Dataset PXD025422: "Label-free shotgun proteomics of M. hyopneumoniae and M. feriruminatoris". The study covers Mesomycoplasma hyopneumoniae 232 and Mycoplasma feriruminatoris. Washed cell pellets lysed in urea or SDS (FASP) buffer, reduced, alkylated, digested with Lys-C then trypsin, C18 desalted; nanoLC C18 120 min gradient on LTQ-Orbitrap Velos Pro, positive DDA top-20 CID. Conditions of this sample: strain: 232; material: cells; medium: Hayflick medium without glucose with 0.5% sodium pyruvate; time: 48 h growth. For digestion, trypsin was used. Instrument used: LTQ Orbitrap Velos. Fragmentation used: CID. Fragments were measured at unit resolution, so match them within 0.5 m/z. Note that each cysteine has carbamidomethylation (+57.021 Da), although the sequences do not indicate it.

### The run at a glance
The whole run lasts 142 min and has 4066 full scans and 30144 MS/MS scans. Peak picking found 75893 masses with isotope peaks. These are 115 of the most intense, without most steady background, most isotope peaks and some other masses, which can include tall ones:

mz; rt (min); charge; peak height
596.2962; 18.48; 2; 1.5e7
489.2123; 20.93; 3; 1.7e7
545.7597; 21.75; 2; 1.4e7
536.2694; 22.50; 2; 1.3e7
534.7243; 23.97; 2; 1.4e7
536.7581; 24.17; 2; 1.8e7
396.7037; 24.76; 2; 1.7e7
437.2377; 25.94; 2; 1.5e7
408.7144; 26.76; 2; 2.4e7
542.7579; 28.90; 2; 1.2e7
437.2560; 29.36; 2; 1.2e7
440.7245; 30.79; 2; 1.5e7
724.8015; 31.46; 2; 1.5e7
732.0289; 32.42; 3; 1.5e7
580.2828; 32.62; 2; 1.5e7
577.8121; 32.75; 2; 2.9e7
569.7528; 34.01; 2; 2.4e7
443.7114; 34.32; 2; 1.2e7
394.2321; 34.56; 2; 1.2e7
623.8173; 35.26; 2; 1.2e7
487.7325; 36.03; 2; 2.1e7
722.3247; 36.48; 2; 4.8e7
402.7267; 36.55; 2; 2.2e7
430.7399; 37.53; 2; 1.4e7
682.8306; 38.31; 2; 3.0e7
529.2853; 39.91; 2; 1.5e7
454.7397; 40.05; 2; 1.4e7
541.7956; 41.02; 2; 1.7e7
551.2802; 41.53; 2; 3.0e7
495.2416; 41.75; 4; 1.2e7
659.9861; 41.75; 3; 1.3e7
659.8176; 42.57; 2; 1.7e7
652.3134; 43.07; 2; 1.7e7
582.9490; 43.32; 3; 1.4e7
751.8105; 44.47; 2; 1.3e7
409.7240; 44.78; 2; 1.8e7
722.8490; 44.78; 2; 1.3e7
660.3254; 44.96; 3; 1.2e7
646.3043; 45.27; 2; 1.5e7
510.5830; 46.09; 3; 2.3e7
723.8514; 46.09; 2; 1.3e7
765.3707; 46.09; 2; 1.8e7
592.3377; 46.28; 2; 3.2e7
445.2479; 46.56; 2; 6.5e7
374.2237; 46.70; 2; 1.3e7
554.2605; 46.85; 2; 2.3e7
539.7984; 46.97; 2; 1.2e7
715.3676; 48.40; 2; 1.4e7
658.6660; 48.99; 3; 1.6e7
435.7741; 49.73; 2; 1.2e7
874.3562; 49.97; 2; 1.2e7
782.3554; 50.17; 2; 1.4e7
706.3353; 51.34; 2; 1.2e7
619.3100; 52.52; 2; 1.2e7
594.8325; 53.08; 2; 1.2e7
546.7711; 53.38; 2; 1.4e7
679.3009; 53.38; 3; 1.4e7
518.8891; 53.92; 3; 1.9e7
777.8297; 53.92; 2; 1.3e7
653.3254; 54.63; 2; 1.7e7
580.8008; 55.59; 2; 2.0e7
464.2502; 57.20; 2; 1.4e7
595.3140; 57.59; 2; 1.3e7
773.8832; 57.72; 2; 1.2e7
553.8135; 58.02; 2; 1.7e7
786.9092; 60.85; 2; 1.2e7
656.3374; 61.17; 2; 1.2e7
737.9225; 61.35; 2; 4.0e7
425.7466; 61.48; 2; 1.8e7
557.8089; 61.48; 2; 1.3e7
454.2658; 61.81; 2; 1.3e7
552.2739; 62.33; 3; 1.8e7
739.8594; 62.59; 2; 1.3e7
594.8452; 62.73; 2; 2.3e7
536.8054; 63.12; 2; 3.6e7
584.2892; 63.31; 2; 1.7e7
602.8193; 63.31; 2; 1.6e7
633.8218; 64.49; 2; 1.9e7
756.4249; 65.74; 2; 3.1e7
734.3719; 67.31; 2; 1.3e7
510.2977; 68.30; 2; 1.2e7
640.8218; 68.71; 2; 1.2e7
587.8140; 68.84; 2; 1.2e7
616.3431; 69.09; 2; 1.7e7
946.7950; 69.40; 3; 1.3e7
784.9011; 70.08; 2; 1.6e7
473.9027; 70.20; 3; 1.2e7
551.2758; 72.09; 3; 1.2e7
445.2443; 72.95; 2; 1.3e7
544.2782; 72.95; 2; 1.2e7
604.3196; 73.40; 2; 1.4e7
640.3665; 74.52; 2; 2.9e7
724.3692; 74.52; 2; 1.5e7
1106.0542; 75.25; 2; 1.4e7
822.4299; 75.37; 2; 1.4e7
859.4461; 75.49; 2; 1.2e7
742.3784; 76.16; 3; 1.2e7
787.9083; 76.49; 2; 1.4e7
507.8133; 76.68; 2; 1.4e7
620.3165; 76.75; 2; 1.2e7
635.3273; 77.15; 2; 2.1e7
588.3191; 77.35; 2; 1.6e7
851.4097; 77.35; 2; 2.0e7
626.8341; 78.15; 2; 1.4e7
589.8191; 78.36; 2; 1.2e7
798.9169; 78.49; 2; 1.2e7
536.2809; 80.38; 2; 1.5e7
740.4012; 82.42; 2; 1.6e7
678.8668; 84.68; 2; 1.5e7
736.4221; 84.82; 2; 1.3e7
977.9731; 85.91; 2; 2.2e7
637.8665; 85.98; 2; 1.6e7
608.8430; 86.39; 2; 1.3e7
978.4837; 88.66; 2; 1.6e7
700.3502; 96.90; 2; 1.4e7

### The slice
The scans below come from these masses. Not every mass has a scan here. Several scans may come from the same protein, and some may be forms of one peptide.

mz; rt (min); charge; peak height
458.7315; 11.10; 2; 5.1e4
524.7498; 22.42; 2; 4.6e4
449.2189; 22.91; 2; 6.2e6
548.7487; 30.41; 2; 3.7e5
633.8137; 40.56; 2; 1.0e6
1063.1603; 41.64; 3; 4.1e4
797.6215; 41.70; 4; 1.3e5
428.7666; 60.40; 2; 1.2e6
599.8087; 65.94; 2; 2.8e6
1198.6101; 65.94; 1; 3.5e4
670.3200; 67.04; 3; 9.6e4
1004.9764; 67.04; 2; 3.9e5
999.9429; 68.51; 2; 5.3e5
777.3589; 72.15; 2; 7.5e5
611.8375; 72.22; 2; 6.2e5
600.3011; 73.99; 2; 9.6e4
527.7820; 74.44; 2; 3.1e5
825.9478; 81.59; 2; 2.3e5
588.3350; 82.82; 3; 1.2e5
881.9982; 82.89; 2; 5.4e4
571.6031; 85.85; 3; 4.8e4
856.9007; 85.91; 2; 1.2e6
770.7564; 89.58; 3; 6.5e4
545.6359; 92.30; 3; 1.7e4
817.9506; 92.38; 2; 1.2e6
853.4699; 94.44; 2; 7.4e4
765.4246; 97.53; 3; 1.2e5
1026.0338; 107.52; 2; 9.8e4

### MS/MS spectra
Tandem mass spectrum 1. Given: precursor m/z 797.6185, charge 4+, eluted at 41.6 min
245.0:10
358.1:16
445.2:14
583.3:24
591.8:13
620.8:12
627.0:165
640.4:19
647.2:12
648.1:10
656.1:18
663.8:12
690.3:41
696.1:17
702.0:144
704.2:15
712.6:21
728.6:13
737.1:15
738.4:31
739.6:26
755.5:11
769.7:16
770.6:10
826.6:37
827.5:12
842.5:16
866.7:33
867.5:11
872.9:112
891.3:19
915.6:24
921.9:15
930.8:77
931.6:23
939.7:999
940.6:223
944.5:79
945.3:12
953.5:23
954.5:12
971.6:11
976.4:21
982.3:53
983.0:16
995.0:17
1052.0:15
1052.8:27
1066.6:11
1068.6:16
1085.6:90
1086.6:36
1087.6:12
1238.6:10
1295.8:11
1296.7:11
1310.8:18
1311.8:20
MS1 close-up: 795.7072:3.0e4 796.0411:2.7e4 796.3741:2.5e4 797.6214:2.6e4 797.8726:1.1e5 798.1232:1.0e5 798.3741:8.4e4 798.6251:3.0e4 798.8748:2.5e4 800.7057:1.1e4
Matched peaks: 627.0 = y16 3+, 702.0 = y18 3+, 712.6 = y12 2+, 738.4 = y6-NH3, 826.6 = y14 2+, 872.9 = y23 3+, 939.7 = y16 2+, 944.5 = y25 3+, 953.5 = b9-H2O, 954.5 = b9-H2O 13C, 1085.6 = b10, 1086.6 = b10 13C
Proposed sequence: DEISKPN[Deamidated]GENPQPELDKPQAEDDHQVEK
Certainty: good
Other candidates: none found
Protein: LppA family lipoprotein (mhp682, Q5ZZM5, Mesomycoplasma hyopneumoniae)

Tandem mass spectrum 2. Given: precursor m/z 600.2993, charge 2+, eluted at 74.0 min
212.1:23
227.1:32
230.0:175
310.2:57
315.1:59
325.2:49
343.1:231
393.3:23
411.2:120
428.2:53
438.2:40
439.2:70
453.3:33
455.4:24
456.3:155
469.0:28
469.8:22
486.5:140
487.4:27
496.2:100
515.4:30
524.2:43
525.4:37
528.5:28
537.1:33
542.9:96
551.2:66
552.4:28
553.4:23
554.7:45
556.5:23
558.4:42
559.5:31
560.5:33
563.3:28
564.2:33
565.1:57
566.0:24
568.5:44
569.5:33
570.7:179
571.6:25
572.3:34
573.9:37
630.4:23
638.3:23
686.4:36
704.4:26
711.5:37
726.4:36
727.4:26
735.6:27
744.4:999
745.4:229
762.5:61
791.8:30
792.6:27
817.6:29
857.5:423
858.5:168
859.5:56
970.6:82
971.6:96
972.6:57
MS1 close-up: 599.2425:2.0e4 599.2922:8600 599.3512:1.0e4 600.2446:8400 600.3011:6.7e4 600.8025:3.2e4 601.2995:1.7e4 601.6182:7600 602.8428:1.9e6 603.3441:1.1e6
Matched peaks: 212.1 = b2-H2O, 230.0 = b2, 310.2 = y2, 315.1 = a3, 325.2 = b3-H2O, 343.1 = b3, 428.2 = a4, 438.2 = b4-H2O, 456.3 = b4, 496.2 = y4, 542.9 = y9 2+, 686.4 = b6-H2O, 704.4 = b6, 726.4 = y6-H2O, 744.4 = y6, 745.4 = y6 13C, 857.5 = y7, 858.5 = y7 13C, 970.6 = y8
Proposed sequence: N[Deamidated]NLIFTGEYK
Certainty: good
Other candidates: NN[Deamidated]LIFTGEYK [speculative]
The site of the modification is ambiguous.
Protein: Uridine phosphorylase (deoD, Q601A5, Mesomycoplasma hyopneumoniae)

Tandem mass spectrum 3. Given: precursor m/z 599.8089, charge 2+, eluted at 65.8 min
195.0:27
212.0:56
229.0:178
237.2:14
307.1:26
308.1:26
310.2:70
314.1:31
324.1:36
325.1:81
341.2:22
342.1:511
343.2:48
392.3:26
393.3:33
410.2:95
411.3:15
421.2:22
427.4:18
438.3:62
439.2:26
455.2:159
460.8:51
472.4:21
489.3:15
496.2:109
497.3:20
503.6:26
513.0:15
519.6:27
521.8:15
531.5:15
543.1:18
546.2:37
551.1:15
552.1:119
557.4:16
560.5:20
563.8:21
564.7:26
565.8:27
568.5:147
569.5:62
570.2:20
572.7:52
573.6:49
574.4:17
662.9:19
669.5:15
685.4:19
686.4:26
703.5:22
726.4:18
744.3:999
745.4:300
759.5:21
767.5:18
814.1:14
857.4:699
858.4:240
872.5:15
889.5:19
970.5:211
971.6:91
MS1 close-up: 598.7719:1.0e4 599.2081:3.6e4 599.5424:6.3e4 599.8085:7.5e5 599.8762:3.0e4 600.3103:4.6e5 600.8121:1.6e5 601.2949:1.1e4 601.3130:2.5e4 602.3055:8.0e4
Relative to scan 2, the neutral mass is about 0.98 Da lighter. Recurring here: that scan's y2, y4, y6, y7 and y8.
Matched peaks: 212.0 = b2-NH3, 229.0 = b2, 310.2 = y2, 314.1 = a3, 324.1 = b3-H2O, 325.1 = b3-NH3, 342.1 = b3, 421.2 = y3-H2O, 438.3 = b4-NH3, 439.2 = y3, 455.2 = b4, 496.2 = y4, 497.3 = y4 13C, 686.4 = b6-NH3, 703.5 = b6, 744.3 = y6, 745.4 = y6 13C, 857.4 = y7, 858.4 = y7 13C, 970.5 = y8, 971.6 = y8 13C
Proposed sequence: NNLIFTGEYK
Certainty: firm
Other candidates: none found
Protein: Uridine phosphorylase (deoD, Q601A5, Mesomycoplasma hyopneumoniae)

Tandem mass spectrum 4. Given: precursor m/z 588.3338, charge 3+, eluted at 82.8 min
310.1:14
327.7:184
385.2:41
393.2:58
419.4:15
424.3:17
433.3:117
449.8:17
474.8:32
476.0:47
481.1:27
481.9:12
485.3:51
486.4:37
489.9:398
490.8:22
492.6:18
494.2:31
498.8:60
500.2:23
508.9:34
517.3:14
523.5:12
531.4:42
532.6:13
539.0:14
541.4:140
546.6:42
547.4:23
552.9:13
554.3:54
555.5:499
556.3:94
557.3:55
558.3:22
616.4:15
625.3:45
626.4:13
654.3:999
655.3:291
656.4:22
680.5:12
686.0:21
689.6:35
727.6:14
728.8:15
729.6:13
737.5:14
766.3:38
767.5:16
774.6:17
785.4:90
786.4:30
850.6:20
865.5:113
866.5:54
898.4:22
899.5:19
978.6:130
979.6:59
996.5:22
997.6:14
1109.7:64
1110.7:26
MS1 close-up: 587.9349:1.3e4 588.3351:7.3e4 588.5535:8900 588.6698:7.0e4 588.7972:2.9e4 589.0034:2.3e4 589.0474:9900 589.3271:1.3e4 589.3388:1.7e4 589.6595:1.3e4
Matched peaks: 327.7 = y6 2+ or b6 2+, 385.2 = y3, 393.2 = y7 2+, 433.3 = b8 2+, 485.3 = b4, 489.9 = b9 2+, 500.2 = y4, 555.5 = b10 2+, 625.3 = a6, 654.3 = y6, 655.3 = y6 13C, 766.3 = b7, 767.5 = b7 13C, 785.4 = y7, 786.4 = y7 13C, 865.5 = b8, 866.5 = b8 13C, 898.4 = y8, 978.6 = b9, 979.6 = b9 13C, 1109.7 = b10
Proposed sequence: KNEIAPIVLMPGDPLR
Certainty: firm
Other candidates: none found
Protein: Uridine phosphorylase (deoD, Q601A5, Mesomycoplasma hyopneumoniae)

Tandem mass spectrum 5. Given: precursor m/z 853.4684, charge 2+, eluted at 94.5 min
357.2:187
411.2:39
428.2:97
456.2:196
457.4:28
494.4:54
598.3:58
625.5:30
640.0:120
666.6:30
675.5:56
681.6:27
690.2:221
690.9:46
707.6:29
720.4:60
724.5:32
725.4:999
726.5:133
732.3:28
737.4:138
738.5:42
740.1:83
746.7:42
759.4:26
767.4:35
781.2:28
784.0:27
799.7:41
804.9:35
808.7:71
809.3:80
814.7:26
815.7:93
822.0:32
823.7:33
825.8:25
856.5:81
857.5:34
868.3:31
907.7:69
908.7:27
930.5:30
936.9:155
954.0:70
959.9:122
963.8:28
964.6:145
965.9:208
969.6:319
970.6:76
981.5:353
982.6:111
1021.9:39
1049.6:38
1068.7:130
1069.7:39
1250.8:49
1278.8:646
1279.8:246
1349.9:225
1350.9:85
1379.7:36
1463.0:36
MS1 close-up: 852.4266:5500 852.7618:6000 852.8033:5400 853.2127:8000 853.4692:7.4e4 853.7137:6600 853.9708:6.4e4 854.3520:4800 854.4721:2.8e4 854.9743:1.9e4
Matched peaks: 357.2 = b3, 411.2 = b4-NH3, 428.2 = b4, 456.2 = y4, 457.4 = y4 13C, 640.0 = y12 2+, 675.5 = y13 2+, 720.4 = b7-NH3, 725.4 = y7, 726.5 = y7 13C, 737.4 = b7, 738.5 = b7 13C, 856.5 = y8, 857.5 = y8 13C, 964.6 = b9-NH3, 969.6 = y9, 970.6 = y9 13C, 981.5 = b9, 982.6 = b9 13C, 1068.7 = y10, 1069.7 = y10 13C, 1250.8 = b12, 1278.8 = y12, 1279.8 = y12 13C, 1349.9 = y13, 1350.9 = y13 13C, 1463.0 = y14
Proposed sequence: NEIAPIVLMPGDPLRA
Certainty: firm
Other candidates: none found
Protein: Uridine phosphorylase (deoD, Q601A5, Mesomycoplasma hyopneumoniae)

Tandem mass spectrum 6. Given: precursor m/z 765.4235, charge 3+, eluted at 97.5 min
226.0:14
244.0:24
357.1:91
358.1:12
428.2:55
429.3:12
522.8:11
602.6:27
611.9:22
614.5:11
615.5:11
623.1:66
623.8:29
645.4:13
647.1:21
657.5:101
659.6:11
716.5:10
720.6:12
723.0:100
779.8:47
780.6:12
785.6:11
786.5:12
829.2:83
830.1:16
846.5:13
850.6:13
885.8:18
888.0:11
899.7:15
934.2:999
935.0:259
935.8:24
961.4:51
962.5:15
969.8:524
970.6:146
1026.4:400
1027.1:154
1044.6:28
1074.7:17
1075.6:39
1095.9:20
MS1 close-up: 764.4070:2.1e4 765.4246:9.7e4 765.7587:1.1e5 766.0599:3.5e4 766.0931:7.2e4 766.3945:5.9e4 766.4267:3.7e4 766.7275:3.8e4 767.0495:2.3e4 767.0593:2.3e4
Relative to scan 5, the neutral mass is about 588.33 Da heavier. The peaks in common include that scan's b3 and b4. Shifted by that mass, divided by the ion's charge: scan 5's y4 to 1044.6 (y9 here), y12 2+ to 934.2 (y17 2+ here), y13 2+ to 969.8 (y18 2+ here).
Matched peaks: 244.0 = b2, 357.1 = b3, 358.1 = b3 13C, 428.2 = b4, 429.3 = b4 13C, 623.1 = y17 3+, 647.1 = y18 3+, 657.5 = y12 2+, 723.0 = y13 2+, 779.8 = y14 2+, 829.2 = y15 2+, 934.2 = y17 2+, 969.8 = y18 2+, 1026.4 = y19 2+, 1044.6 = y9
Proposed sequence: NEIAPIVLMPGDPLRAEFIAK
Certainty: firm
Other candidates: none found
Protein: Uridine phosphorylase (deoD, Q601A5, Mesomycoplasma hyopneumoniae)

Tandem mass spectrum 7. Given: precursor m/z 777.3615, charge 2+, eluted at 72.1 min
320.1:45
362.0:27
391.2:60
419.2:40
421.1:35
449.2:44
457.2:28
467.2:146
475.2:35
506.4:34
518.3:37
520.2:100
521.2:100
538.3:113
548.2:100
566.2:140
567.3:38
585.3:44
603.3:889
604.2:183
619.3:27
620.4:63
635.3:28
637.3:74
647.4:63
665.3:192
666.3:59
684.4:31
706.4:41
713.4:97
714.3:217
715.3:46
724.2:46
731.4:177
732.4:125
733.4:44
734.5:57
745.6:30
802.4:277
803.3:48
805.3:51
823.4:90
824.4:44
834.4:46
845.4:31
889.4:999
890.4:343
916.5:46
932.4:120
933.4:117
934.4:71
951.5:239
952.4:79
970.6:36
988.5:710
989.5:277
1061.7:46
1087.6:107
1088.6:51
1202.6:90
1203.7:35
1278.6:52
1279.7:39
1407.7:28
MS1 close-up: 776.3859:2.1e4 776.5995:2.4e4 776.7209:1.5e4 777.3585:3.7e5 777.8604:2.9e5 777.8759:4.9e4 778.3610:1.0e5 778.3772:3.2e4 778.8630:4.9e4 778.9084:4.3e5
Matched peaks: 391.2 = y3, 449.2 = b4-H2O, 467.2 = b4, 506.4 = y4, 538.3 = a5, 548.2 = b5-H2O, 566.2 = b5, 567.3 = b5 13C, 585.3 = y5-H2O, 603.3 = y5, 604.2 = y5 13C, 637.3 = a6, 647.4 = b6-H2O, 665.3 = b6, 666.3 = b6 13C, 713.4 = y6-H2O, 714.3 = y6-NH3, 715.3 = y6-NH3 13C, 731.4 = y6, 734.5 = b7-H2O, 802.4 = y7, 803.3 = y7 13C, 805.3 = b8-H2O, 823.4 = b8, 824.4 = b8 13C, 889.4 = y8, 890.4 = y8 13C, 951.5 = b9, 952.4 = b9 13C, 988.5 = y9, 989.5 = y9 13C, 1087.6 = y10, 1088.6 = y10 13C, 1202.6 = y11, 1203.7 = y11 13C, 1278.6 = b12, 1279.7 = b12 13C, 1407.7 = b13
Proposed sequence: FGFDVVSAQPDDEK
Certainty: firm
Other candidates: none found
Protein: LppA family lipoprotein (mhp682, Q5ZZM5, Mesomycoplasma hyopneumoniae)

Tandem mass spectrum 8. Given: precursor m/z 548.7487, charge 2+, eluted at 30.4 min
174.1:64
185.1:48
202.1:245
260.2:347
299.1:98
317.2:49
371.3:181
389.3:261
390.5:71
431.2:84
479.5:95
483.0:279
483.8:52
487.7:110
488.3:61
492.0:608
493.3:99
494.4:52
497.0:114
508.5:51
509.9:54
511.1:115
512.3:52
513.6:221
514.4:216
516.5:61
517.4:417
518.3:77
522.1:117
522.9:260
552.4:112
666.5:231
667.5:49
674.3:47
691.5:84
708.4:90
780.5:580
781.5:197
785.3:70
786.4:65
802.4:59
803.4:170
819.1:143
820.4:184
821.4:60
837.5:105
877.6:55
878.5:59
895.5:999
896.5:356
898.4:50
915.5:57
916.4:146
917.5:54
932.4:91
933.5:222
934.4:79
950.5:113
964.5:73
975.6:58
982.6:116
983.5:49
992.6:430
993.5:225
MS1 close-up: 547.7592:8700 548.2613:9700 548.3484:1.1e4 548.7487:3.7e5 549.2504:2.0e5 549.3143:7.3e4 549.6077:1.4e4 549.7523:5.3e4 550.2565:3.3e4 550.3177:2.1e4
Matched peaks: 174.1 = a2, 185.1 = b2-NH3, 202.1 = b2, 260.2 = y2, 299.1 = b3-H2O, 317.2 = b3, 371.3 = y3-H2O, 389.3 = y3, 431.2 = b4, 483.0 = y8-H2O 2+, 492.0 = y8 2+, 552.4 = y4, 666.5 = y5, 667.5 = y5 13C, 708.4 = b6, 780.5 = y6, 781.5 = y6 13C, 820.4 = b7-NH3, 821.4 = b7-NH3 13C, 837.5 = b7, 877.6 = y7-H2O, 878.5 = y7-NH3, 895.5 = y7, 896.5 = y7 13C, 932.4 = b8-H2O, 933.5 = b8-NH3, 934.4 = b8-NH3 13C, 950.5 = b8, 964.5 = y8-H2O, 982.6 = y8, 983.5 = y8 13C
Proposed sequence: NSDNNYEIK
Certainty: firm
Other candidates: none found
Protein: LppA family lipoprotein (mhp682, Q5ZZM5, Mesomycoplasma hyopneumoniae)

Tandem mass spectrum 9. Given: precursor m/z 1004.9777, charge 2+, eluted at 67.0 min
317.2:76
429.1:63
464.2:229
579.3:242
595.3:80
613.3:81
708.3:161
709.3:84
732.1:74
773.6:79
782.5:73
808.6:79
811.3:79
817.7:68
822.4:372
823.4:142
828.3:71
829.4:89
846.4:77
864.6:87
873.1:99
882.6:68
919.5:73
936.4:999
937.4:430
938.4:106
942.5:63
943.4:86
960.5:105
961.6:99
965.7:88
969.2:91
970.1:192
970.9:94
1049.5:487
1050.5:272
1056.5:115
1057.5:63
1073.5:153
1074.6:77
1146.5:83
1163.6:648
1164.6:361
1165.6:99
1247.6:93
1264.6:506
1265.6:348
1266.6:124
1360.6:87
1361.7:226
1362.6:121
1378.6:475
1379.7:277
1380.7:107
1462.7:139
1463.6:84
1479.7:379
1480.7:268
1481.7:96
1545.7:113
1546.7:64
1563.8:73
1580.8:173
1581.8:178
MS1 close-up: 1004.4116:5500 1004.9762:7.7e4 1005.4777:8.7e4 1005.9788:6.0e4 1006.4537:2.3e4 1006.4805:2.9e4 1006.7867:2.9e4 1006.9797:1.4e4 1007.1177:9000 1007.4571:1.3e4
Matched peaks: 317.2 = y3, 429.1 = b4, 464.2 = y4, 579.3 = y5, 613.3 = b6-H2O, 708.3 = y6, 709.3 = y6 13C, 822.4 = y7, 823.4 = y7 13C, 828.3 = b8-H2O, 829.4 = b8-NH3, 846.4 = b8, 919.5 = y8-NH3, 936.4 = y8, 937.4 = y8 13C, 942.5 = b9-H2O, 943.4 = b9-NH3, 960.5 = b9, 1049.5 = y9, 1050.5 = y9 13C, 1056.5 = b10-NH3, 1057.5 = b10-NH3 13C, 1073.5 = b10, 1074.6 = b10 13C, 1146.5 = y10-NH3, 1163.6 = y10, 1164.6 = y10 13C, 1247.6 = y11-NH3, 1264.6 = y11, 1265.6 = y11 13C, 1360.6 = y12-H2O, 1361.7 = y12-NH3, 1362.6 = y12-NH3 13C, 1378.6 = y12, 1379.7 = y12 13C, 1462.7 = y13-NH3, 1463.6 = y13-NH3 13C, 1479.7 = y13, 1480.7 = y13 13C, 1545.7 = b14, 1546.7 = b14 13C, 1563.8 = y14-NH3, 1580.8 = y14, 1581.8 = y14 13C
Proposed sequence: LDEATTNTNLNNEDFGLK
Certainty: firm
Other candidates: none found
Protein: LppA family lipoprotein (mhp682, Q5ZZM5, Mesomycoplasma hyopneumoniae)

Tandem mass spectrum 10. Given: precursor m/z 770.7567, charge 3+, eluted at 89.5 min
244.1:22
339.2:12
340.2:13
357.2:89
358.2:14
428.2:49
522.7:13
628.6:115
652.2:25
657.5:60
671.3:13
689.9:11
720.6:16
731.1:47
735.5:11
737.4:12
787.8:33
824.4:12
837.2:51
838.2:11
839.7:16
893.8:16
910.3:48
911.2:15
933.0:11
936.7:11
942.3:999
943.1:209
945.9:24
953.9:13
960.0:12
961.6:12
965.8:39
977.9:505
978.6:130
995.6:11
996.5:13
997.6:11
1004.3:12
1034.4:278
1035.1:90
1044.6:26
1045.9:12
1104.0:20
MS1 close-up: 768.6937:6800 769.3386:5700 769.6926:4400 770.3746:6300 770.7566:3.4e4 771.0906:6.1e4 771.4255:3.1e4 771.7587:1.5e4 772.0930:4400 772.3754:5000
Relative to scan 6, this peptide measures about 16.00 Da heavier. Shared peaks include that scan's b2, b3, b4, y9 and y12 2+. Shifted by that mass, divided by the ion's charge: that scan's y13 2+ to 731.1, y14 2+ to 787.8, y15 2+ to 837.2, y17 2+ to 942.3, y17 3+ to 628.6.
Matched peaks: 244.1 = b2, 357.2 = b3, 358.2 = b3 13C, 428.2 = b4, 628.6 = y17 3+, 652.2 = y18 3+, 657.5 = y12 2+, 731.1 = y13 2+, 787.8 = y14 2+, 837.2 = y15 2+, 942.3 = y17 2+, 977.9 = y18 2+, 1034.4 = y19 2+, 1044.6 = y9
Proposed sequence: NEIAPIVLM[Oxidation]PGDPLRAEFIAK
Certainty: firm
Other candidates: none found
Protein: Uridine phosphorylase (deoD, Q601A5, Mesomycoplasma hyopneumoniae)

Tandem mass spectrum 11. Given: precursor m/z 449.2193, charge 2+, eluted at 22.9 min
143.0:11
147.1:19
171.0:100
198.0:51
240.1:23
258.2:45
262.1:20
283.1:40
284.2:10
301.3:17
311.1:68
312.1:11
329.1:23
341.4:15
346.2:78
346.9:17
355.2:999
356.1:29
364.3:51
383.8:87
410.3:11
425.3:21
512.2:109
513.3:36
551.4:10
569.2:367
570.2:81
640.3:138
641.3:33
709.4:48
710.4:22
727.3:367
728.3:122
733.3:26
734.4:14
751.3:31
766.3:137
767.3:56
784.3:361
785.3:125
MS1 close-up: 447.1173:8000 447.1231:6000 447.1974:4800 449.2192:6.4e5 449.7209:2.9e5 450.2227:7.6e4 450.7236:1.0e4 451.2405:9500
Matched peaks: 147.1 = y1, 171.0 = b2, 240.1 = b3-H2O, 258.2 = b3, 262.1 = y2, 311.1 = b4-H2O, 329.1 = b4, 355.2 = y7-H2O 2+, 364.3 = y7 2+, 383.8 = y8-H2O 2+, 425.3 = y3, 512.2 = y4, 513.3 = y4 13C, 569.2 = y5, 570.2 = y5 13C, 640.3 = y6, 641.3 = y6 13C, 709.4 = y7-H2O, 727.3 = y7, 728.3 = y7 13C, 733.3 = b8-H2O, 734.4 = b8-H2O 13C, 751.3 = b8, 766.3 = y8-H2O, 784.3 = y8, 785.3 = y8 13C
Proposed sequence: IGSAGSYDK
Certainty: firm
Other candidates: none found
Protein: Uridine phosphorylase (deoD, Q601A5, Mesomycoplasma hyopneumoniae)

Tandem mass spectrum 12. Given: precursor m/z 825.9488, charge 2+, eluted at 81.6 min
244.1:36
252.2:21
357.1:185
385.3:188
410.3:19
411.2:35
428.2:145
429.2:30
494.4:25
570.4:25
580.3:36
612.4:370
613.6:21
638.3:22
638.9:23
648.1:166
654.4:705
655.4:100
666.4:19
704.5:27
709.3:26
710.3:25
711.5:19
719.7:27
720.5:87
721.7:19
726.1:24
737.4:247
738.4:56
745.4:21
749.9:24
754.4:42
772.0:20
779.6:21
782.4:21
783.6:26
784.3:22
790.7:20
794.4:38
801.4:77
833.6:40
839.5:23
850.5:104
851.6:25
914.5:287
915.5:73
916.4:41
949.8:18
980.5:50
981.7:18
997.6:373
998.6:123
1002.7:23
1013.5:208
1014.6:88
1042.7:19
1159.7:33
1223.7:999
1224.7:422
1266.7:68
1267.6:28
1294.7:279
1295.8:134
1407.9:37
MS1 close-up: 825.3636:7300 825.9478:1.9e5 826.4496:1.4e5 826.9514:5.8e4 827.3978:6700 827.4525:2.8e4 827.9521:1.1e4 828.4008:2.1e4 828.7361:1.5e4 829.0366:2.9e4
Compared with scan 10, this peptide measures about 659.37 Da lighter. The peaks in common include scan 10's b2, b3 and b4. Moved by the same mass, divided by the ion's charge: scan 10's y9 to 385.3 (y3 here), y17 2+ to 612.4 (y11 2+ here), y18 2+ to 648.1 (y12 2+ here), y19 2+ to 704.5 (y13 2+ here).
Matched peaks: 244.1 = b2, 357.1 = b3, 385.3 = y3, 410.3 = b4-H2O, 411.2 = b4-NH3, 428.2 = b4, 429.2 = b4 13C, 612.4 = y11 2+, 638.3 = b6, 648.1 = y12 2+, 654.4 = y6, 655.4 = y6 13C, 704.5 = y13 2+, 720.5 = b7-NH3, 737.4 = b7, 738.4 = b7 13C, 801.4 = y7, 833.6 = b8-NH3, 850.5 = b8, 851.6 = b8 13C, 914.5 = y8, 915.5 = y8 13C, 980.5 = b9-NH3, 981.7 = b9-NH3 13C, 997.6 = b9, 998.6 = b9 13C, 1013.5 = y9, 1014.6 = y9 13C, 1223.7 = y11, 1224.7 = y11 13C, 1266.7 = b12, 1267.6 = b12 13C, 1294.7 = y12, 1295.8 = y12 13C, 1407.9 = y13
Proposed sequence: NEIAPIVLM[Oxidation]PGDPLR
Certainty: firm
Other candidates: none found
Protein: Uridine phosphorylase (deoD, Q601A5, Mesomycoplasma hyopneumoniae)

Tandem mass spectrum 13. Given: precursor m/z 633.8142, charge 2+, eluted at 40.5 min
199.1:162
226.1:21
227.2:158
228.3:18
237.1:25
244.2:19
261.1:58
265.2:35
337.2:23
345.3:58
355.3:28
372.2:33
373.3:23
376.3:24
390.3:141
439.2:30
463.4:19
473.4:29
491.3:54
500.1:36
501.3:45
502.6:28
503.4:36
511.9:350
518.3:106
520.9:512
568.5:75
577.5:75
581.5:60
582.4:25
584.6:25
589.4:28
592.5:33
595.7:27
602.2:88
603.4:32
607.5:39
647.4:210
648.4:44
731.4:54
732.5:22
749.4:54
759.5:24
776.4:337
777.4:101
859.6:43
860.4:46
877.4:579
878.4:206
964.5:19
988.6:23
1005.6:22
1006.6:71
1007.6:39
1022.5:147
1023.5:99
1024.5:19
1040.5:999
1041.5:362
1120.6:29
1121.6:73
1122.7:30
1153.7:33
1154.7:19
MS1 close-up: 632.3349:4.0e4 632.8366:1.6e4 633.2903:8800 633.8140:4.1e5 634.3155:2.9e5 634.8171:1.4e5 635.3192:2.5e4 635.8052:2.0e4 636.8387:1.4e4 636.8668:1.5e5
Matched peaks: 199.1 = a2, 227.2 = b2, 244.2 = y2-NH3, 261.1 = y2, 390.3 = y3 or b3, 473.4 = b4-H2O, 491.3 = b4, 501.3 = y4-NH3, 511.9 = y8-H2O 2+, 518.3 = y4, 520.9 = y8 2+, 577.5 = y9 2+, 602.2 = b5-H2O, 603.4 = b5-H2O 13C, 647.4 = y5, 648.4 = y5 13C, 731.4 = b6-H2O, 732.5 = b6-H2O 13C, 749.4 = b6, 776.4 = y6, 777.4 = y6 13C, 877.4 = y7, 878.4 = y7 13C, 988.6 = b8-H2O, 1006.6 = b8, 1007.6 = b8 13C, 1022.5 = y8-H2O, 1040.5 = y8, 1041.5 = y8 13C, 1120.6 = b9, 1153.7 = y9, 1154.7 = y9 13C
Proposed sequence: LLYTEEQENK
Certainty: firm
Other candidates: none found
Protein: LppA family lipoprotein (mhp682, Q5ZZM5, Mesomycoplasma hyopneumoniae)

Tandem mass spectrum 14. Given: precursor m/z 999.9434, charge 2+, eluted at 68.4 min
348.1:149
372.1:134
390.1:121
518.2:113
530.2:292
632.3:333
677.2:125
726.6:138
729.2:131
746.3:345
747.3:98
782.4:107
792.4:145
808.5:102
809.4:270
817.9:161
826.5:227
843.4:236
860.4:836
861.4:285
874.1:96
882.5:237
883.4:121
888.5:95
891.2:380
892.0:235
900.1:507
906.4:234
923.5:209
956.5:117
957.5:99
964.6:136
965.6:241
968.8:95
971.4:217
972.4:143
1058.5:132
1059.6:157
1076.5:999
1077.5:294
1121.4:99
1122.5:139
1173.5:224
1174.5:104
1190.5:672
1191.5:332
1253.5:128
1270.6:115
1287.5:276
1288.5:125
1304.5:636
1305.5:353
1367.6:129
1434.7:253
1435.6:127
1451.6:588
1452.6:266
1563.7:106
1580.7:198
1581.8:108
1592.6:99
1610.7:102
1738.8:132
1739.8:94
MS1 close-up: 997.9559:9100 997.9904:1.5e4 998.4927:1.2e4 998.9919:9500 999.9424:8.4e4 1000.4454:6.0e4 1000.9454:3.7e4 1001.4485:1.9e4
Matched peaks: 348.1 = b3, 372.1 = y3-H2O, 390.1 = y3, 518.2 = y4, 530.2 = b5-H2O, 632.3 = y5, 677.2 = b6-H2O, 726.6 = y12 2+, 746.3 = y6, 747.3 = y6 13C, 792.4 = b7-NH3, 809.4 = b7, 826.5 = y14 2+, 843.4 = y7-NH3, 860.4 = y7, 861.4 = y7 13C, 900.1 = y15 2+, 906.4 = b8-NH3, 923.5 = b8, 956.5 = y16 2+, 971.4 = y8-H2O, 972.4 = y8-H2O 13C, 1076.5 = y9, 1077.5 = y9 13C, 1121.4 = b10-H2O, 1122.5 = b10-NH3, 1173.5 = y10-NH3, 1174.5 = y10-NH3 13C, 1190.5 = y10, 1191.5 = y10 13C, 1253.5 = b11, 1287.5 = y11-NH3, 1288.5 = y11-NH3 13C, 1304.5 = y11, 1305.5 = y11 13C, 1367.6 = b12, 1451.6 = y12, 1452.6 = y12 13C, 1563.7 = y13-NH3, 1580.7 = y13, 1581.8 = y13 13C, 1592.6 = b14-NH3, 1738.8 = b15, 1739.8 = b15 13C
Proposed sequence: SIFAEFNNSENNNQENK
Certainty: firm
Other candidates: none found
Protein: LppA family lipoprotein (mhp682, Q5ZZM5, Mesomycoplasma hyopneumoniae)

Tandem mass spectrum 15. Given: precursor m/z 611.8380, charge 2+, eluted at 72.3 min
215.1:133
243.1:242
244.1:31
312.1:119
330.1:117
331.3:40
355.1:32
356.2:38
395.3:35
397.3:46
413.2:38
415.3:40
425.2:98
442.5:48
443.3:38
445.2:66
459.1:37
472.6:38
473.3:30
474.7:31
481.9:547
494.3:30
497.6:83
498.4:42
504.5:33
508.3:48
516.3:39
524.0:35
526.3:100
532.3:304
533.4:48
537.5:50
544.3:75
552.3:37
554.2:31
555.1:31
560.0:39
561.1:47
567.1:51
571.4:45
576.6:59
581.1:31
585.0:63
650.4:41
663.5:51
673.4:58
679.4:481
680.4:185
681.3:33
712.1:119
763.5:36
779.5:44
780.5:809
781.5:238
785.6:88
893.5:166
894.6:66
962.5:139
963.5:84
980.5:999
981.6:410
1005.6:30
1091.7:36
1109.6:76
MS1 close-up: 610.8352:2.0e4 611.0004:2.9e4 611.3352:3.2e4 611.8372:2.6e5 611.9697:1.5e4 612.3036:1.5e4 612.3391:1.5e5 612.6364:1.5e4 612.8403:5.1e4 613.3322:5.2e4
Matched peaks: 215.1 = a2, 243.1 = b2, 312.1 = b3-H2O, 330.1 = b3, 415.3 = a4, 425.2 = b4-H2O, 443.3 = b4, 445.2 = y4, 481.9 = y9-H2O 2+, 516.3 = a5, 526.3 = b5-H2O, 532.3 = y5, 533.4 = y5 13C, 544.3 = b5, 673.4 = b6-H2O, 679.4 = y6, 680.4 = y6 13C, 763.5 = y7-NH3, 780.5 = y7, 781.5 = y7 13C, 893.5 = y8, 894.6 = y8 13C, 962.5 = y9-H2O, 980.5 = y9, 981.6 = y9 13C, 1005.6 = b9, 1109.6 = y10
Proposed sequence: IESLTFSNLAK
Certainty: firm
Other candidates: none found
Protein: LppA family lipoprotein (mhp682, Q5ZZM5, Mesomycoplasma hyopneumoniae)

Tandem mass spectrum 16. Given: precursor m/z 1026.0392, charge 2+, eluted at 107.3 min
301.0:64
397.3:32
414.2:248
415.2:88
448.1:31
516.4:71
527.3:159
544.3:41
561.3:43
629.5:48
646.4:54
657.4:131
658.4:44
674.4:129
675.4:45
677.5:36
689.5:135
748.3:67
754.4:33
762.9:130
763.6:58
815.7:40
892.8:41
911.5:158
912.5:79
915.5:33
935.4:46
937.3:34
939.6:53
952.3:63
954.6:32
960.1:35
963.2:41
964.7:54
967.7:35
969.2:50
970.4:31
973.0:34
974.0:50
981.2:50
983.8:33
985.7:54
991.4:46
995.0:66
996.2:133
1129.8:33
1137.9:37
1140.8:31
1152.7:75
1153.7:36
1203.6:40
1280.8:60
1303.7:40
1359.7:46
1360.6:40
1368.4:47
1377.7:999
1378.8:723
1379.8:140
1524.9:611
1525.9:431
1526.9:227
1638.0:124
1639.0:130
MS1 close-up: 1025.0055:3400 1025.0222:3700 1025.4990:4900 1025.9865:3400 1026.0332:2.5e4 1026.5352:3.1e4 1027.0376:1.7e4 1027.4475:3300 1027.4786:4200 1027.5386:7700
Matched peaks: 301.0 = b2, 397.3 = b3-NH3, 414.2 = b3, 415.2 = b3 13C, 527.3 = b4, 646.4 = a5, 657.4 = b5-NH3, 658.4 = b5-NH3 13C, 674.4 = b5, 675.4 = b5 13C, 677.5 = y6, 689.5 = y12 2+, 748.3 = y7, 754.4 = b6-NH3, 762.9 = y13 2+, 911.5 = y8, 912.5 = y8 13C, 969.2 = y16 2+, 1140.8 = b9, 1152.7 = y10, 1153.7 = y10 13C, 1280.8 = y11, 1303.7 = b10, 1359.7 = y12-H2O, 1377.7 = y12, 1378.8 = y12 13C, 1524.9 = y13, 1525.9 = y13 13C, 1638.0 = y14, 1639.0 = y14 13C
Proposed sequence: NWLIFPQIQYANLDSTK
Certainty: good
Other candidates: none found
Protein: LppA family lipoprotein (mhp682, Q5ZZM5, Mesomycoplasma hyopneumoniae)

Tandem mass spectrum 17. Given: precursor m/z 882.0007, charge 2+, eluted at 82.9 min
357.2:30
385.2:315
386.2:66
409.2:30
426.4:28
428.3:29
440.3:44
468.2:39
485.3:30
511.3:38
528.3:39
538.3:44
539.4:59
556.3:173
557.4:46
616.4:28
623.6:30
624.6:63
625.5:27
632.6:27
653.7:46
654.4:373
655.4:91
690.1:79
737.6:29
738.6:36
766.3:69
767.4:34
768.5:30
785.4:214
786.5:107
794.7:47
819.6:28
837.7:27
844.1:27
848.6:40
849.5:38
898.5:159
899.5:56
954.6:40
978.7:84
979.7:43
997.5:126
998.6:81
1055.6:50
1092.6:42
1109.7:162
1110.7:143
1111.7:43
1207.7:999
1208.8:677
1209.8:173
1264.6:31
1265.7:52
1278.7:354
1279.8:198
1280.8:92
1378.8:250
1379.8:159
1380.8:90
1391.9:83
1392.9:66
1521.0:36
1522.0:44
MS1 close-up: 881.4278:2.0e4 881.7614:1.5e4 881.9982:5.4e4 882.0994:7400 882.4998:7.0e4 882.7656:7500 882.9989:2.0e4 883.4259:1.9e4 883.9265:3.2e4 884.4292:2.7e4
Same neutral mass as scan 4, at another charge and at about the same time. Recurring here: scan 4's b4, b9, b10, y3, y6, y7 and y8.
Matched peaks: 385.2 = y3, 386.2 = y3 13C, 468.2 = b4-NH3, 485.3 = b4, 528.3 = a5, 538.3 = b5-H2O, 556.3 = b5, 557.4 = y5, 654.4 = y6, 655.4 = y6 13C, 785.4 = y7, 786.5 = y7 13C, 848.6 = b8-NH3, 898.5 = y8, 899.5 = y8 13C, 978.7 = b9, 997.5 = y9, 998.6 = y9 13C, 1109.7 = b10, 1110.7 = y10, 1111.7 = y10 13C, 1207.7 = y11, 1208.8 = y11 13C, 1278.7 = y12, 1279.8 = y12 13C, 1378.8 = b13, 1379.8 = b13 13C, 1391.9 = y13, 1392.9 = y13 13C, 1521.0 = y14
Proposed sequence: KNEIAPIVLMPGDPLR
Certainty: firm
Other candidates: none found
Protein: Uridine phosphorylase (deoD, Q601A5, Mesomycoplasma hyopneumoniae)

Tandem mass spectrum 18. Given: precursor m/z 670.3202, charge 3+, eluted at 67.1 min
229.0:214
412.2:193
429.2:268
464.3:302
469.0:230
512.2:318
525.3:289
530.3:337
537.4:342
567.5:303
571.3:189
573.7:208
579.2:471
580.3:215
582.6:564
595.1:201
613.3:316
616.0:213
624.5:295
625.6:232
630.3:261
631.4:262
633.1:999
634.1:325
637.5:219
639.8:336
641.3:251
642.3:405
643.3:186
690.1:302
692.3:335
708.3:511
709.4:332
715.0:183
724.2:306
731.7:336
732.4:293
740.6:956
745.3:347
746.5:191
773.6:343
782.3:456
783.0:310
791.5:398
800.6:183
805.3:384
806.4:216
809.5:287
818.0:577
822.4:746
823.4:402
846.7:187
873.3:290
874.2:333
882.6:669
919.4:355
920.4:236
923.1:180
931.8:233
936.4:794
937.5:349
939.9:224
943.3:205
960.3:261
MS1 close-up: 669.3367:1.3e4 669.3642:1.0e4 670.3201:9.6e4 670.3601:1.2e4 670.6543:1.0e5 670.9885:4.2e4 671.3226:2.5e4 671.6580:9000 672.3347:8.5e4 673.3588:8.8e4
Same neutral mass as scan 9, in a different charge state and at about the same time. Shared peaks include that scan's b4, b9, y4, y5, y6, y7 and y8.
Matched peaks: 229.0 = b2, 429.2 = b4, 464.3 = y4, 469.0 = y8 2+, 512.2 = b5-H2O, 525.3 = y9 2+, 530.3 = b5, 537.4 = b10 2+, 579.2 = y5, 580.3 = y5 13C, 582.6 = y10 2+, 613.3 = b6-H2O, 631.4 = b6, 633.1 = y11 2+, 690.1 = y12 2+, 708.3 = y6, 740.6 = y13 2+, 745.3 = b7, 746.5 = b7 13C, 773.6 = b14 2+, 822.4 = y7, 823.4 = y7 13C, 923.1 = b17-H2O 2+, 931.8 = b17 2+, 936.4 = y8, 937.5 = y8 13C, 960.3 = b9
Proposed sequence: LDEATTNTNLNNEDFGLK
Certainty: firm
Other candidates: none found
Protein: LppA family lipoprotein (mhp682, Q5ZZM5, Mesomycoplasma hyopneumoniae)

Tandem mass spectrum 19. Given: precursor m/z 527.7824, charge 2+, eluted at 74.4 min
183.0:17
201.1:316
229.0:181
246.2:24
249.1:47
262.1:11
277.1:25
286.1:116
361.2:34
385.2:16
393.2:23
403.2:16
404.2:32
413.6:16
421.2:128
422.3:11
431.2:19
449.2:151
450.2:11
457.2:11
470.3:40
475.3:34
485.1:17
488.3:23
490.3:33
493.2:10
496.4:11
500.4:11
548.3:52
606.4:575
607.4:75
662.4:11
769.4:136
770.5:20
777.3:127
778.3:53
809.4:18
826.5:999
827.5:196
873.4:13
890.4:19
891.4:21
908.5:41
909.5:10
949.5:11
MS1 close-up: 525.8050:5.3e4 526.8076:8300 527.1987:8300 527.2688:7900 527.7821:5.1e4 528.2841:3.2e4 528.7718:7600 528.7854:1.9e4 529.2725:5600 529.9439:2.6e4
Matched peaks: 201.1 = a2, 229.0 = b2, 246.2 = y2, 286.1 = b3, 393.2 = y3, 421.2 = a4, 449.2 = b4, 450.2 = b4 13C, 470.3 = y8 2+, 490.3 = y4-NH3, 548.3 = b5, 606.4 = y5, 607.4 = y5 13C, 769.4 = y6, 770.5 = y6 13C, 826.5 = y7, 827.5 = y7 13C, 891.4 = b8-NH3, 908.5 = b8, 909.5 = b8 13C
Proposed sequence: DLGYVNFVK
Certainty: firm
Other candidates: none found
Protein: LppA family lipoprotein (mhp682, Q5ZZM5, Mesomycoplasma hyopneumoniae)

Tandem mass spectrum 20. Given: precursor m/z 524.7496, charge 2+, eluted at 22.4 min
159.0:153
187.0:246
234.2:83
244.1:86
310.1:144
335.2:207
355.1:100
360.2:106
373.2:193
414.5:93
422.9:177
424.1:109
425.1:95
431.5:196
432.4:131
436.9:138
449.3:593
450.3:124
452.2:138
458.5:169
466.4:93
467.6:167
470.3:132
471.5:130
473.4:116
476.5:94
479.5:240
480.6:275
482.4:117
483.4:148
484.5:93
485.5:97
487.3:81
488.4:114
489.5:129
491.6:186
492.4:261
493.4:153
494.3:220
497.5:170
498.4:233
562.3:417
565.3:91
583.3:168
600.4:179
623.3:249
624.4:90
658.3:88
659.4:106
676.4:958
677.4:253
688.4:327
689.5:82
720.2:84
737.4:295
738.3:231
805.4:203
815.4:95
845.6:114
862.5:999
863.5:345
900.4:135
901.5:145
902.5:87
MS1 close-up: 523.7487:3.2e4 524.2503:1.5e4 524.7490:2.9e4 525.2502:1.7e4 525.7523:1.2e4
Matched peaks: 159.0 = a2, 187.0 = b2, 234.2 = y2, 244.1 = b3, 335.2 = y3, 355.1 = b4-H2O, 373.2 = b4, 449.3 = y4, 450.3 = y4 13C, 487.3 = b5, 562.3 = y5, 583.3 = b6-NH3, 659.4 = y6-NH3, 676.4 = y6, 677.4 = y6 13C, 805.4 = y7, 815.4 = b8, 862.5 = y8, 863.5 = y8 13C
Proposed sequence: N[Deamidated]AGENLNTSK
Certainty: good
Other candidates: none found
Protein: LppA family lipoprotein (mhp682, Q5ZZM5, Mesomycoplasma hyopneumoniae)

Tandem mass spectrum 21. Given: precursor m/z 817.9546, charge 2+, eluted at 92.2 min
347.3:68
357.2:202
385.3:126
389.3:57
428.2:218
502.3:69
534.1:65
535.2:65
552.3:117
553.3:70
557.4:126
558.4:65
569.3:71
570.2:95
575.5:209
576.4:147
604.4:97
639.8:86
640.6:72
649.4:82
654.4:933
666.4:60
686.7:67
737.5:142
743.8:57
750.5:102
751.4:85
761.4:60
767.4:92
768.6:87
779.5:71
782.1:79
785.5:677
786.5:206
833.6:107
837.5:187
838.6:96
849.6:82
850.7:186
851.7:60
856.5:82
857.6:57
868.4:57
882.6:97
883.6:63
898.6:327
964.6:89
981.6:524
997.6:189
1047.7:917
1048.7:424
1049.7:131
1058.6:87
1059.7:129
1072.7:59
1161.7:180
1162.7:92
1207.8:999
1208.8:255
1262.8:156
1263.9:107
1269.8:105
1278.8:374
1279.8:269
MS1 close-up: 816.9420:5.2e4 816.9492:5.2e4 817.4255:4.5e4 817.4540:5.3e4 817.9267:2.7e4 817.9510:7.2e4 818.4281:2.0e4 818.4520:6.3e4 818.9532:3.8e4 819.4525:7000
Relative to scan 12, this peptide measures about 15.99 Da lighter. The peaks in common include that scan's b3, b4, b7, b8, y3 and y6. Moved by the same mass: scan 12's b9 to 981.6, y7 to 785.5, y8 to 898.6, y9 to 997.6, y11 to 1207.8.
Matched peaks: 357.2 = b3, 385.3 = y3, 428.2 = b4, 557.4 = y5, 604.4 = y11 2+, 654.4 = y6, 737.5 = b7, 767.4 = y7-H2O, 785.5 = y7, 786.5 = y7 13C, 833.6 = b8-NH3, 850.7 = b8, 851.7 = b8 13C, 898.6 = y8, 964.6 = b9-NH3, 981.6 = b9, 997.6 = y9, 1207.8 = y11, 1208.8 = y11 13C, 1278.8 = y12, 1279.8 = y12 13C
Proposed sequence: NEIAPIVLMPGDPLR
Certainty: firm
Other candidates: none found
Protein: Uridine phosphorylase (deoD, Q601A5, Mesomycoplasma hyopneumoniae)

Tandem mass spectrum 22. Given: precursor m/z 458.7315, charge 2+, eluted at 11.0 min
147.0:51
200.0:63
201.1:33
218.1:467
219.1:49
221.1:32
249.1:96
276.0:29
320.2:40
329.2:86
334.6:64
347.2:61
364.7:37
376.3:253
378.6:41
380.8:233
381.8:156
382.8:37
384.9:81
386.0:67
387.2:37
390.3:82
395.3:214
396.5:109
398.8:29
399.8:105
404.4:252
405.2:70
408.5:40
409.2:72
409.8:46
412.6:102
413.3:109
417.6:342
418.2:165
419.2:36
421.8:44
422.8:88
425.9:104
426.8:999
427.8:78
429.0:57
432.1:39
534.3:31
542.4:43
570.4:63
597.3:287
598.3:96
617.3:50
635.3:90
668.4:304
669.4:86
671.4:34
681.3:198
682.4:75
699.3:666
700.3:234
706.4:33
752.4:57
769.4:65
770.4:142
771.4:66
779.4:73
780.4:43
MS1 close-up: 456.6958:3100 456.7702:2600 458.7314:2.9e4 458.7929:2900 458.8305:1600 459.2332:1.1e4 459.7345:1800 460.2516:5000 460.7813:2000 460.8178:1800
Matched peaks: 147.0 = y1, 218.1 = y2, 221.1 = a2, 249.1 = b2, 320.2 = b3, 329.2 = y3-H2O, 347.2 = y3, 570.4 = b5, 597.3 = y5, 598.3 = y5 13C, 668.4 = y6, 669.4 = y6 13C, 681.3 = b6-H2O, 682.4 = b6-H2O 13C, 699.3 = b6, 700.3 = b6 13C, 769.4 = y7, 770.4 = b7, 771.4 = b7 13C
Proposed sequence: M[Oxidation]TAHIEAK
Certainty: fair
Other candidates: none found
Protein: Uridine phosphorylase (deoD, Q601A5, Mesomycoplasma hyopneumoniae), if the peptide is right

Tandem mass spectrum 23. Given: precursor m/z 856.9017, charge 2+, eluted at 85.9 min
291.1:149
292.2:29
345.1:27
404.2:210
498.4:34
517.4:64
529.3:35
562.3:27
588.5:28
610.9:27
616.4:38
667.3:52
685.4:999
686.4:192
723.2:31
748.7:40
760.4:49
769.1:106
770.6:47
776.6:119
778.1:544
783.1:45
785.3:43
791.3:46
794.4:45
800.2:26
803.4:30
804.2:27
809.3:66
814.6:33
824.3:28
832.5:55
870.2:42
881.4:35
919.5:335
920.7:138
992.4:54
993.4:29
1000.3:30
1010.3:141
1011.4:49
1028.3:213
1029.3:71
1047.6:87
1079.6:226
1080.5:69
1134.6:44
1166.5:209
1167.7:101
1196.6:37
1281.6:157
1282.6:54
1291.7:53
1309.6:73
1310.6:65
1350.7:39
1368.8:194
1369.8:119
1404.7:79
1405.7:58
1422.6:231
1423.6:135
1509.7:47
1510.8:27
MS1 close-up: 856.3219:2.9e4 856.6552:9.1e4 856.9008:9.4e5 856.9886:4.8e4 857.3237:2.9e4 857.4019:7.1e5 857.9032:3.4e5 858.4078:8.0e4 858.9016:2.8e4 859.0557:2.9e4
Matched peaks: 291.1 = y3, 345.1 = b3, 404.2 = y4, 517.4 = y5, 529.3 = b5-H2O, 588.5 = y6, 685.4 = y7, 686.4 = y7 13C, 769.1 = y14-H2O 2+, 778.1 = y14 2+, 794.4 = b7, 814.6 = y8-H2O, 832.5 = y8, 881.4 = b8, 919.5 = y9, 920.7 = y9 13C, 1010.3 = b9-H2O, 1028.3 = b9, 1029.3 = b9 13C, 1079.6 = y10, 1080.5 = y10 13C, 1166.5 = y11, 1167.7 = y11 13C, 1196.6 = b11, 1281.6 = y12, 1282.6 = y12 13C, 1309.6 = b12, 1310.6 = b12 13C, 1350.7 = y13-H2O, 1368.8 = y13, 1369.8 = y13 13C, 1404.7 = b13-H2O, 1405.7 = b13-H2O 13C, 1422.6 = b13, 1423.6 = b13 13C, 1509.7 = b14, 1510.8 = b14 13C
Proposed sequence: SAWSDSCSFPALISGK
Certainty: firm
Other candidates: none found
Protein: Uridine phosphorylase (deoD, Q601A5, Mesomycoplasma hyopneumoniae)

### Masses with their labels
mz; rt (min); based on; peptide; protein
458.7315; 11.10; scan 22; M[Oxidation]TAHIEAK (uncertain); deoD, if the peptide is right
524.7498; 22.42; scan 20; N[Deamidated]AGENLNTSK; mhp682
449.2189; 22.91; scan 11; IGSAGSYDK; deoD
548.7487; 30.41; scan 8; NSDNNYEIK; mhp682
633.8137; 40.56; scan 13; LLYTEEQENK; mhp682
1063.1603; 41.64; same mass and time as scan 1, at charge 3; DEISKPN[Deamidated]GENPQPELDKPQAEDDHQVEK; mhp682
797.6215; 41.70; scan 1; DEISKPN[Deamidated]GENPQPELDKPQAEDDHQVEK; mhp682
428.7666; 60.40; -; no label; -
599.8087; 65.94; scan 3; NNLIFTGEYK; deoD
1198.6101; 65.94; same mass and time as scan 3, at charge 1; NNLIFTGEYK; deoD
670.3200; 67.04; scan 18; LDEATTNTNLNNEDFGLK; mhp682
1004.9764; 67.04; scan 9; LDEATTNTNLNNEDFGLK; mhp682
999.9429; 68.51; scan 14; SIFAEFNNSENNNQENK; mhp682
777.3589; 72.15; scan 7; FGFDVVSAQPDDEK; mhp682
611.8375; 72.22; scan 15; IESLTFSNLAK; mhp682
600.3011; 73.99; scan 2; N[Deamidated]NLIFTGEYK (site uncertain); deoD
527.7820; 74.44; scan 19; DLGYVNFVK; mhp682
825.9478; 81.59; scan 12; NEIAPIVLM[Oxidation]PGDPLR; deoD
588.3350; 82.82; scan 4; KNEIAPIVLMPGDPLR; deoD
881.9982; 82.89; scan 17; KNEIAPIVLMPGDPLR; deoD
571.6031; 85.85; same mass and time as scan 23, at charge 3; SAWSDSCSFPALISGK; deoD
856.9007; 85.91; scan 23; SAWSDSCSFPALISGK; deoD
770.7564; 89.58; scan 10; NEIAPIVLM[Oxidation]PGDPLRAEFIAK; deoD
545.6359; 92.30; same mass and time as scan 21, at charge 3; NEIAPIVLMPGDPLR; deoD
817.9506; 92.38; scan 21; NEIAPIVLMPGDPLR; deoD
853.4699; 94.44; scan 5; NEIAPIVLMPGDPLRA; deoD
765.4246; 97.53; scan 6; NEIAPIVLMPGDPLRAEFIAK; deoD
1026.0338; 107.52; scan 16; NWLIFPQIQYANLDSTK; mhp682

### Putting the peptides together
- Scans 1, 7, 8, 9, 13, 14, 15, 16, 18, 19 and 20: 10 peptides of LppA family lipoprotein (mhp682, Q5ZZM5, Mesomycoplasma hyopneumoniae). These scans cover residues 100-127, 184-192, 245-254, 309-339, 365-412 and 449-465 of its 521 residues.
- Scans 2, 3, 4, 5, 6, 10, 11, 12, 17, 21 and 23: 7 peptides of Uridine phosphorylase (deoD, Q601A5, Mesomycoplasma hyopneumoniae). These scans cover residues 9-30, 44-53, 88-96 and 108-123 of its 232 residues. Scan 22 may belong here too.